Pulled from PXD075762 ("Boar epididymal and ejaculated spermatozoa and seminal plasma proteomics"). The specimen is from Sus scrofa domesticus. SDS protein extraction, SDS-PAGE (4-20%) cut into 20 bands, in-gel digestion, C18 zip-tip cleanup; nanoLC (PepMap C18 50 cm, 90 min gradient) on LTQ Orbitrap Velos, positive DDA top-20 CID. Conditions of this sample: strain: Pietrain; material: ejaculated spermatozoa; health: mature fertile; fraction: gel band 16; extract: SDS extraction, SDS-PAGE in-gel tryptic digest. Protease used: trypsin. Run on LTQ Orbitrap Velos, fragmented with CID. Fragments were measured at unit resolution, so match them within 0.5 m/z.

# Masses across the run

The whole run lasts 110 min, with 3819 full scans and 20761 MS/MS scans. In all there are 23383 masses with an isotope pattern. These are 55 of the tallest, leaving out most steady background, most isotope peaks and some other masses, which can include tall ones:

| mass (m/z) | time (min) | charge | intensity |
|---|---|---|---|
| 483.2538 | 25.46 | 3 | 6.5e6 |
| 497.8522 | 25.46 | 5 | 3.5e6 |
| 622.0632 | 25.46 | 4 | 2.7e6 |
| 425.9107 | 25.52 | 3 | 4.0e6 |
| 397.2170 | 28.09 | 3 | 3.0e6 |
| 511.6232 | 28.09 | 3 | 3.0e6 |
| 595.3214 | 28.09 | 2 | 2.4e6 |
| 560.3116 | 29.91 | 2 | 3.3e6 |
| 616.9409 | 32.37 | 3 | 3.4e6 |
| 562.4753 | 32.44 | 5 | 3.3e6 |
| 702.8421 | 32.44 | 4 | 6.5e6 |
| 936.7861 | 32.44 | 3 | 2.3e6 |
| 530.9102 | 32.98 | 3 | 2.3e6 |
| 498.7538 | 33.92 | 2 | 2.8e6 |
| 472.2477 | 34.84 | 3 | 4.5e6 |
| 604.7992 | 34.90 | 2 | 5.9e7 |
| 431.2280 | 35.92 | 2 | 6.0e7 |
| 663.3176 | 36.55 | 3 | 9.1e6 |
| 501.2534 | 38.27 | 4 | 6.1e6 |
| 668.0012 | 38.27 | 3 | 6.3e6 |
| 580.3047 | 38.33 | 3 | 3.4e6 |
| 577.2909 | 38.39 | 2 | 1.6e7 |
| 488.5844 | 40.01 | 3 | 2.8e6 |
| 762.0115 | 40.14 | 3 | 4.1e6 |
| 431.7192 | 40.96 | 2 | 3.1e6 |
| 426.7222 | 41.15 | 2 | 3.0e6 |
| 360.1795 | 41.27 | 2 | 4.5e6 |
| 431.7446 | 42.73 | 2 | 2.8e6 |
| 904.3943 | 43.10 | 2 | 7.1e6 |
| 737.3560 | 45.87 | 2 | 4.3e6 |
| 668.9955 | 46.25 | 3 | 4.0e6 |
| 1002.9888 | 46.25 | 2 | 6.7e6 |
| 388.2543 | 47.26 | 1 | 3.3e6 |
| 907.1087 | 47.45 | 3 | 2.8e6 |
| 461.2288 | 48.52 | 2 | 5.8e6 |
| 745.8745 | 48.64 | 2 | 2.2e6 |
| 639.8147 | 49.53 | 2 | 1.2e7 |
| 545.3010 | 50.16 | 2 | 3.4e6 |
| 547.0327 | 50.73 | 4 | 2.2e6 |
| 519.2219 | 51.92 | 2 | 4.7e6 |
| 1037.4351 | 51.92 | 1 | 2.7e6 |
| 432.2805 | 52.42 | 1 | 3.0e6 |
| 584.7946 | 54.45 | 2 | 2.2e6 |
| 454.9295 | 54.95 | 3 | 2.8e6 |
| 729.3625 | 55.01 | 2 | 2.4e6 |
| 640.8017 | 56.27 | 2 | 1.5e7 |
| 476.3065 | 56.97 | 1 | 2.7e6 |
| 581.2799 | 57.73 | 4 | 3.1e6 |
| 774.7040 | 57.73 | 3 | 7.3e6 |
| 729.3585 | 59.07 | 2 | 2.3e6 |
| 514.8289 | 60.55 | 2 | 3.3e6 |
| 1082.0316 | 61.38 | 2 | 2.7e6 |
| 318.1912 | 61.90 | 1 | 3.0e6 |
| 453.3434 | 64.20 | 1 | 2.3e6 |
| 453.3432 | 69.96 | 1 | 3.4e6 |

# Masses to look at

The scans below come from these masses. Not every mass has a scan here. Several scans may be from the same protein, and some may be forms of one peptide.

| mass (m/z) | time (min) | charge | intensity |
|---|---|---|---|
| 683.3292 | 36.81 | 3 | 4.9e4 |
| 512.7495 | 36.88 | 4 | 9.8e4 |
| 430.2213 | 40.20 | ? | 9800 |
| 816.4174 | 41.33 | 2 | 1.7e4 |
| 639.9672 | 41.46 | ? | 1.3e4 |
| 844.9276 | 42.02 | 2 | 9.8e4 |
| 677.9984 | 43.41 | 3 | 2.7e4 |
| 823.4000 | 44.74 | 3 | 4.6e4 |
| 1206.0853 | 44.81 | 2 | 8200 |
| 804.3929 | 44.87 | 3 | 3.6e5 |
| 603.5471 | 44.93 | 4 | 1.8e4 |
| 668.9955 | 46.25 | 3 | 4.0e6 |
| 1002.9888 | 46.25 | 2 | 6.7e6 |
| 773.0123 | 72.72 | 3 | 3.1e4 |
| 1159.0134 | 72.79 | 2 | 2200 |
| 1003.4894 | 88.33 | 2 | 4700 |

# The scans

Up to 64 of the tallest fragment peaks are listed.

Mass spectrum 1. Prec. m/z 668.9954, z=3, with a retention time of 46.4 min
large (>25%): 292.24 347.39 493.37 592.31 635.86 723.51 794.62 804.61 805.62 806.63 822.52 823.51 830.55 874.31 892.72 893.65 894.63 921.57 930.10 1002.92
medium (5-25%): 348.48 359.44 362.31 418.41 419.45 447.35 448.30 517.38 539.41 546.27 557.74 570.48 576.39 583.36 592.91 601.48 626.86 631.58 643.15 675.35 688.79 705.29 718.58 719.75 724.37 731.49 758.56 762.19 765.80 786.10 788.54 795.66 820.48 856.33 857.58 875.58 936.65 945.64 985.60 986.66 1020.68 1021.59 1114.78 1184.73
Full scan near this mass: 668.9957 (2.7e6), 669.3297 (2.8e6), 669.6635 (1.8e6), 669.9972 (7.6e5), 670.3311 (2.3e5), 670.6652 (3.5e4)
Proposed sequence: VC(cam)GGTTFVYQSSSNVATVK - firm, 99%
Peak identities:
- y3, 347.39
- y4, 418.41
- y5, 517.38
- y6, 631.58
- y7, 718.58
- y8, 805.62
- y9, 892.72
- y10, 1020.68
- y11++, 592.31
- b6, 576.39
- b7, 723.51
- b8, 822.52
- b9, 985.60
- b9++, 493.37
- b10++, 557.74
- b15++, 794.62
- b18++, 930.10
- y8-NH3, 788.54
- y9-NH3, 875.58
- b7 M+1, 724.37
- b8 M+1, 823.51

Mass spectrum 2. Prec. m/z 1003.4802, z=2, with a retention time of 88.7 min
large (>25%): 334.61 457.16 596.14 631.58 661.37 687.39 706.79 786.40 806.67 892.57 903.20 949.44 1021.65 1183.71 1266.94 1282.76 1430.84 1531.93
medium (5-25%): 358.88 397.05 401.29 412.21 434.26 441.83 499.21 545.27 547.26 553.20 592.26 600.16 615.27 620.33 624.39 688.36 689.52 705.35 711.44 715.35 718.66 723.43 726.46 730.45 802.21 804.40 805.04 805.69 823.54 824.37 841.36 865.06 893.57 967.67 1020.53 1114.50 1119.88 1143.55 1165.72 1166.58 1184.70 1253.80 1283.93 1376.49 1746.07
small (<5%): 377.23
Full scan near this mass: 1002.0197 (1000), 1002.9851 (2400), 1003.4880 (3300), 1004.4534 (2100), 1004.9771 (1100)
Relative to scan 1, the neutral mass is about 0.98 Da heavier. The peaks in common include that scan's b7, y6, y7, y8 and y9.
Proposed sequence: VC(cam)GGTTFVYQ(deam)SSSNVATVK - fair, 80%
Peak identities:
- y6, 631.58
- y7, 718.66
- y8, 805.69
- y9, 892.57
- y10, 1021.65
- y11, 1184.70
- y13, 1430.84
- y14, 1531.93
- b7, 723.43
- b10, 1114.50
- y4-NH3, 401.29
- y17-H2O++, 865.06
- b7-H2O, 705.35
- b8-H2O, 804.40
- b11-H2O, 1183.71
- y9 M+1, 893.57

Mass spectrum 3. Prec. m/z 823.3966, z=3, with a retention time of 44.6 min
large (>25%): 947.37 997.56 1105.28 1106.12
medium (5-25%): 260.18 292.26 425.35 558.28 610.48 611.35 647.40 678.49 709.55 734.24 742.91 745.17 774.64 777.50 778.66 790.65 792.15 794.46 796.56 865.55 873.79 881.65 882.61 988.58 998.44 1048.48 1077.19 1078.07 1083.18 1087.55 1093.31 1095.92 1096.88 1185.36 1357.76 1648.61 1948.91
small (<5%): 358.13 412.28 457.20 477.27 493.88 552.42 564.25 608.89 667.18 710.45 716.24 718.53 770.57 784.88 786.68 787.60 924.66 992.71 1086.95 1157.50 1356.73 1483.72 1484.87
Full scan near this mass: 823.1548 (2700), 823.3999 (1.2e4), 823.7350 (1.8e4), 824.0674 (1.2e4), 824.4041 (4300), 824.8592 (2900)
Proposed sequence: VC(cam)GGTTFVYQSSSNVATVK(cam)YSR - good, 85%
Peak identities:
- y3, 425.35
- y4, 610.48
- y5, 709.55
- y7, 881.65
- y12++, 678.49
- y15++, 873.79
- y16++, 947.37
- y17++, 997.56
- y18++, 1048.48
- y20++, 1105.28
- y21++, 1185.36
- y21+++, 790.65
- b2, 260.18
- b14++, 745.17
- y17-H2O++, 988.58
- y20-NH3++, 1096.88
- b6-H2O, 558.28
- b13-H2O, 1356.73
- b13-NH3, 1357.76
- y4 M+1, 611.35
- y5 M+1, 710.45
- y7 M+1, 882.61

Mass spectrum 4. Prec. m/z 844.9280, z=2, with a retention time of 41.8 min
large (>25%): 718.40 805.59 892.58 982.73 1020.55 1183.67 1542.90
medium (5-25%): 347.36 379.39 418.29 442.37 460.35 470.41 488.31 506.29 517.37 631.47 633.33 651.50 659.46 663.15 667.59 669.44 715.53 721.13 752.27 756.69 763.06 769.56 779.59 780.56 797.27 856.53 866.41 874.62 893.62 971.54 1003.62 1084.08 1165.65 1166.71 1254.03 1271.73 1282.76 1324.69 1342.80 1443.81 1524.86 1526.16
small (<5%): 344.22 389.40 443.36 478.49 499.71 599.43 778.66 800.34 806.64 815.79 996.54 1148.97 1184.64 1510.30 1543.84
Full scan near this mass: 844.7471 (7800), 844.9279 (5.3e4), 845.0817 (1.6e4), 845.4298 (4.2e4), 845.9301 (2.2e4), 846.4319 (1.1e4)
Compared with scan 1, the neutral mass is about 316.12 Da lighter. Recurring here: that scan's y3, y4, y5, y6, y7, y8, y9 and y10. Moved by the same mass: that scan's b8 to 506.29 (b5 here), b9 to 669.44 (b6 here).
Proposed sequence: GTTFVYQSSSNVATVK - firm, 99%
Peak identities:
- y3, 347.36
- y4, 418.29
- y5, 517.37
- y6, 631.47
- y7, 718.40
- y8, 805.59
- y9, 892.58
- y10, 1020.55
- y11, 1183.67
- y12, 1282.76
- y13++, 715.53
- b5, 506.29
- b6, 669.44
- b7, 797.27
- b9, 971.54
- b12, 1271.73
- b13, 1342.80
- b14, 1443.81
- b15, 1542.90
- y9-H2O, 874.62
- y10-NH3, 1003.62
- y11-H2O, 1165.65
- b4-H2O, 389.40
- b5-H2O, 488.31
- b6-H2O, 651.50
- b7-H2O, 779.59
- b8-H2O, 866.41
- b13-H2O, 1324.69
- b15-H2O, 1524.86
- a4, 379.39
- a5, 478.49
- a7, 769.56
- a8, 856.53
- y8 M+1, 806.64
- y9 M+1, 893.62
- y11-H2O M+1, 1166.71
- y11 M+1, 1184.64
- b15 M+1, 1543.84

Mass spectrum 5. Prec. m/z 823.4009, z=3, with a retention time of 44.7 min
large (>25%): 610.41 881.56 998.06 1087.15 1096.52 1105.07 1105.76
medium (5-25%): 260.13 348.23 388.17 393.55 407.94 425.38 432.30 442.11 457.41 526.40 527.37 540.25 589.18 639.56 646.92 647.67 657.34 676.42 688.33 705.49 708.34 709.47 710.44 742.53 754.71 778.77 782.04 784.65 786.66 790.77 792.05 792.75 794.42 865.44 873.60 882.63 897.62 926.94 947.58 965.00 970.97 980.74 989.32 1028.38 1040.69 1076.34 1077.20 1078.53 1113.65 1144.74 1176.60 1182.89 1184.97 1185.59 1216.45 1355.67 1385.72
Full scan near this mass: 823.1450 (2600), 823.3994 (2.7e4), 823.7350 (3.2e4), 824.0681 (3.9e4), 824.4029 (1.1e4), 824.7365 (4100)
Same precursor as scan 3 and at about the same time. The peaks in common include scan 3's b2, y3, y4, y5, y7, y15++, y20++ and y21+++.
Proposed sequence: VC(cam)GGTTFVYQSSSNVATVK(cam)YSR - good, 85%
Peak identities:
- y3, 425.38
- y4, 610.41
- y5, 709.47
- y7, 881.56
- y8, 980.74
- y12, 1355.67
- y13++, 742.53
- y15++, 873.60
- y20++, 1105.07
- y21+++, 790.77
- b2, 260.13
- b10, 1113.65
- b10-NH3, 1096.52

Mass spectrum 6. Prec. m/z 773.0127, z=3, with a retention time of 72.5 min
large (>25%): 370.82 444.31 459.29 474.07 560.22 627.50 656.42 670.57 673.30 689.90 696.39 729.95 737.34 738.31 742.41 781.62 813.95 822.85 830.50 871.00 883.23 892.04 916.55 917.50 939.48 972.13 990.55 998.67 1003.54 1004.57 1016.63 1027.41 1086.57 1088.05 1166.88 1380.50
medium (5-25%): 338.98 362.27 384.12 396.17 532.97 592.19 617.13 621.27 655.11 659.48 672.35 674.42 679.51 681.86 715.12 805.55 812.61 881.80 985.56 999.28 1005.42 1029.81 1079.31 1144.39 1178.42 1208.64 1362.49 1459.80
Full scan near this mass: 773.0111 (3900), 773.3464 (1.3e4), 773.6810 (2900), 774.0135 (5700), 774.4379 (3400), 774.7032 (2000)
Proposed sequence: GSDDC(cam)GGFLKNYSGWISYYK - firm, 99%
Peak identities:
- y4, 560.22
- y5, 673.30
- y7, 916.55
- y8, 1003.54
- y9, 1166.88
- y15++, 892.04
- y16++, 972.13
- y17++, 1029.81
- b6, 592.19
- b14++, 729.95
- b15++, 822.85
- b18++, 1004.57
- y8-H2O, 985.56
- b15-H2O++, 813.95
- a7, 621.27
- y7 M+1, 917.50

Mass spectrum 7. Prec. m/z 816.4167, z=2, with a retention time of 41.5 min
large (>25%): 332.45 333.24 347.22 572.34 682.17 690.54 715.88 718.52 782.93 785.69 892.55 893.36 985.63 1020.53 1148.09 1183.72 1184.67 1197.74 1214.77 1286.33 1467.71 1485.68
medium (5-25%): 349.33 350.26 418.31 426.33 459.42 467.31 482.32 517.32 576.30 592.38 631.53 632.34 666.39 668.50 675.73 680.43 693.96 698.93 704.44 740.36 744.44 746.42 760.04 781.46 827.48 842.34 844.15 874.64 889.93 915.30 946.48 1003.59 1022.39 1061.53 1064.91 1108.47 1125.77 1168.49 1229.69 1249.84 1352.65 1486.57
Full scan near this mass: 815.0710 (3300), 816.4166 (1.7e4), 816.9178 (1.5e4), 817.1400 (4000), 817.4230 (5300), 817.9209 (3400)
Against scan 4, this peptide measures about 57.02 Da lighter. The peaks in common include that scan's y3, y4, y5, y6, y7, y9, y10 and y11. Moved by the same mass: that scan's b7 to 740.36 (b6 here), b12 to 1214.77 (b11 here), b15 to 1485.68 (b14 here).
Proposed sequence: TTFVYQSSSNVATVK - firm, 99%
Peak identities:
- y3, 347.22
- y4, 418.31
- y5, 517.32
- y6, 631.53
- y7, 718.52
- y9, 892.55
- y10, 1020.53
- y11, 1183.72
- y11++, 592.38
- b3, 350.26
- b6, 740.36
- b7, 827.48
- b11, 1214.77
- b14, 1485.68
- y10-NH3, 1003.59
- b14-H2O, 1467.71
- y9 M+1, 893.36
- y11 M+1, 1184.67
- b14 M+1, 1486.57

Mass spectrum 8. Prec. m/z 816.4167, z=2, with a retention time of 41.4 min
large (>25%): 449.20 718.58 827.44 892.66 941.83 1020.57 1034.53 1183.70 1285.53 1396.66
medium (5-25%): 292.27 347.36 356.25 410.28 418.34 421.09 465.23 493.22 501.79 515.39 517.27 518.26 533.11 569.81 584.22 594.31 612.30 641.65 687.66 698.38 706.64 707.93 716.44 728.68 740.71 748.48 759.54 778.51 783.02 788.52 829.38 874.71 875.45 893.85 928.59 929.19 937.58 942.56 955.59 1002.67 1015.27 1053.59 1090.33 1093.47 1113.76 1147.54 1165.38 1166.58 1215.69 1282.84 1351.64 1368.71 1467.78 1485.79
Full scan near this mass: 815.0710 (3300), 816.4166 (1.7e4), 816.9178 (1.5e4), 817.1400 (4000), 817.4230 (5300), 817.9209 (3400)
Same precursor as scan 7 and at about the same time. Recurring here: that scan's b14, y3, y4, y5, y7, y9, y10 and y11.
Proposed sequence: TTFVYQSSSNVATVK - firm, 99%
Peak identities:
- y3, 347.36
- y4, 418.34
- y5, 517.27
- y7, 718.58
- y9, 892.66
- y10, 1020.57
- y11, 1183.70
- y12, 1282.84
- b4, 449.20
- b5, 612.30
- b7, 827.44
- b12, 1285.53
- b14, 1485.79
- y8-NH3, 788.52
- y10-H2O, 1002.67
- y11-NH3, 1166.58
- b5-H2O, 594.31
- b13-H2O, 1368.71
- b14-H2O, 1467.78
- y9 M+1, 893.85

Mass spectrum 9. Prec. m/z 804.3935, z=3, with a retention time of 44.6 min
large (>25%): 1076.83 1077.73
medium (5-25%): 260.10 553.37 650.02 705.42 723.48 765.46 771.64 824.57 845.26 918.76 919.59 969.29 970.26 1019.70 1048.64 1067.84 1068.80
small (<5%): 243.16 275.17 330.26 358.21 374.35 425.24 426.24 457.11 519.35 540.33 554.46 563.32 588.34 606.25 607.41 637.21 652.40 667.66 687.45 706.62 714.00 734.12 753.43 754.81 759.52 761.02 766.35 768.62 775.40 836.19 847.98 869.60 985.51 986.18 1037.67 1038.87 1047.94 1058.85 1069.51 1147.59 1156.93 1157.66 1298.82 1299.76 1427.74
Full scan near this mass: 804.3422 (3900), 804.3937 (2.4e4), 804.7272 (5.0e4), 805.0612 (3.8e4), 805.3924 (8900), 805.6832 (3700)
Compared with scan 3, this peptide measures about 57.01 Da lighter. Recurring here: scan 3's b2 and y3. Moved by the same mass, divided by the ion's charge: scan 3's y4 to 553.37, y5 to 652.40, y7 to 824.57, y12++ to 650.02, y15++ to 845.26.
Proposed sequence: VC(cam)GGTTFVYQSSSNVATVKYSR - firm, 99%
Peak identities:
- y3, 425.24
- y4, 553.37
- y5, 652.40
- y6, 753.43
- y7, 824.57
- y9, 1037.67
- y12, 1298.82
- y12++, 650.02
- y13++, 714.00
- y15++, 845.26
- y16++, 918.76
- y17++, 969.29
- y20++, 1076.83
- b2, 260.10
- b4, 374.35
- b7, 723.48
- b9, 985.51
- y20-H2O++, 1067.84
- y21-H2O+++, 765.46
- y4 M+1, 554.46
- y12 M+1, 1299.76

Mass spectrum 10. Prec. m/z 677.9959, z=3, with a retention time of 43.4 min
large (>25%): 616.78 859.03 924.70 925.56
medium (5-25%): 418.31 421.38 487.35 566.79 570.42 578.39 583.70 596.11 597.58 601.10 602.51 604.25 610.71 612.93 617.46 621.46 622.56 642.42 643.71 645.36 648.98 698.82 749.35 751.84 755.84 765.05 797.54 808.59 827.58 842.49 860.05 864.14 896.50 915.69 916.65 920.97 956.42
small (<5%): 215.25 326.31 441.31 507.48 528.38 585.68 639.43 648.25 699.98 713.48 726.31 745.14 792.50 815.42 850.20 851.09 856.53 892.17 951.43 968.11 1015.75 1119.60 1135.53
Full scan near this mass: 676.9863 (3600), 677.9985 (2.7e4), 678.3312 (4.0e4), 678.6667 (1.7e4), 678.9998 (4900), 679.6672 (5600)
Proposed sequence: ALMTNC(cam)VWTIEM(ox)KPGHK - good, 95%
Peak identities:
- y6, 713.48
- y7, 842.49
- y12++, 751.84
- y13++, 808.59
- y14++, 859.03
- y15++, 924.70
- y15+++, 616.78
- y15-H2O++, 915.69

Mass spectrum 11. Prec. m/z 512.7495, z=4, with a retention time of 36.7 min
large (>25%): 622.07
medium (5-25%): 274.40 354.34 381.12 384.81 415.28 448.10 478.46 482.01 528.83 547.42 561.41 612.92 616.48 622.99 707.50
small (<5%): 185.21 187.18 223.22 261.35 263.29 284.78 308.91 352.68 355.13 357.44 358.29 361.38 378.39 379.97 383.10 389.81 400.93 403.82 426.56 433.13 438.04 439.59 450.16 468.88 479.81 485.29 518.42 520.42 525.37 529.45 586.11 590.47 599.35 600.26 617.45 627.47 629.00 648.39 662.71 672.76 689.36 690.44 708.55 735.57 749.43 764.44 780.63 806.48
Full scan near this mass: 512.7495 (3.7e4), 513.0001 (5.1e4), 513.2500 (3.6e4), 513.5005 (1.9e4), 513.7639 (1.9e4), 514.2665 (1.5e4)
Proposed sequence: ALM(ox)TNC(cam)VWTIEM(ox)KPGHK - firm, 98%
Peak identities:
- y9++, 528.83
- y10++, 622.07
- y11+++, 448.10
- b2, 185.21
- b4, 433.13
- y10-H2O++, 612.92

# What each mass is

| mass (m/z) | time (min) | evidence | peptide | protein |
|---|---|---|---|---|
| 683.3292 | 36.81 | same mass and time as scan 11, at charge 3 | ALM(ox)TNC(cam)VWTIEM(ox)KPGHK | a variant or close relative of Carbohydrate-binding protein AQN-3 (P24020) |
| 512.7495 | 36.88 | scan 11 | ALM(ox)TNC(cam)VWTIEM(ox)KPGHK | a variant or close relative of Carbohydrate-binding protein AQN-3 (P24020) |
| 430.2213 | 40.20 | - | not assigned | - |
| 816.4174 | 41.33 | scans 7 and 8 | TTFVYQSSSNVATVK | a variant or close relative of Carbohydrate-binding protein AQN-3 (P24020) |
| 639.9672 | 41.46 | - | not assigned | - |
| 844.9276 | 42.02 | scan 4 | GTTFVYQSSSNVATVK | a variant or close relative of Carbohydrate-binding protein AQN-3 (P24020) |
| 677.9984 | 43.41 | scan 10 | ALMTNC(cam)VWTIEM(ox)KPGHK | a variant or close relative of Carbohydrate-binding protein AQN-3 (P24020) |
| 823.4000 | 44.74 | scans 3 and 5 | VC(cam)GGTTFVYQSSSNVATVK(cam)YSR | a variant or close relative of Carbohydrate-binding protein AQN-3 (P24020) |
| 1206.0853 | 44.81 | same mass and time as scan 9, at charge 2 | VC(cam)GGTTFVYQSSSNVATVKYSR | a variant or close relative of Carbohydrate-binding protein AQN-3 (P24020) |
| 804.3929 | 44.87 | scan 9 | VC(cam)GGTTFVYQSSSNVATVKYSR | a variant or close relative of Carbohydrate-binding protein AQN-3 (P24020) |
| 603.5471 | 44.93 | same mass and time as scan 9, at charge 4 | VC(cam)GGTTFVYQSSSNVATVKYSR | a variant or close relative of Carbohydrate-binding protein AQN-3 (P24020) |
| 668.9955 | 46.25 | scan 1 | VC(cam)GGTTFVYQSSSNVATVK | a variant or close relative of Carbohydrate-binding protein AQN-3 (P24020) |
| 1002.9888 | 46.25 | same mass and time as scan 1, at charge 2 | VC(cam)GGTTFVYQSSSNVATVK | a variant or close relative of Carbohydrate-binding protein AQN-3 (P24020) |
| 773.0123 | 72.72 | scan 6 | GSDDC(cam)GGFLKNYSGWISYYK | Carbohydrate-binding protein AQN-3 (P24020) (or a close relative) |
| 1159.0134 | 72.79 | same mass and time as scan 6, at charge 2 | GSDDC(cam)GGFLKNYSGWISYYK | Carbohydrate-binding protein AQN-3 (P24020) (or a close relative) |
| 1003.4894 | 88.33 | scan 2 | VC(cam)GGTTFVYQ(deam)SSSNVATVK (uncertain) | a variant or close relative of Carbohydrate-binding protein AQN-3 (P24020), if the peptide is right |

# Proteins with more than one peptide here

- Scans 1, 3, 4, 5, 6, 7, 8, 9, 10 and 11: 6 peptides of Carbohydrate-binding protein AQN-3 (P24020) or of its close relatives. Scan 2 may belong here too.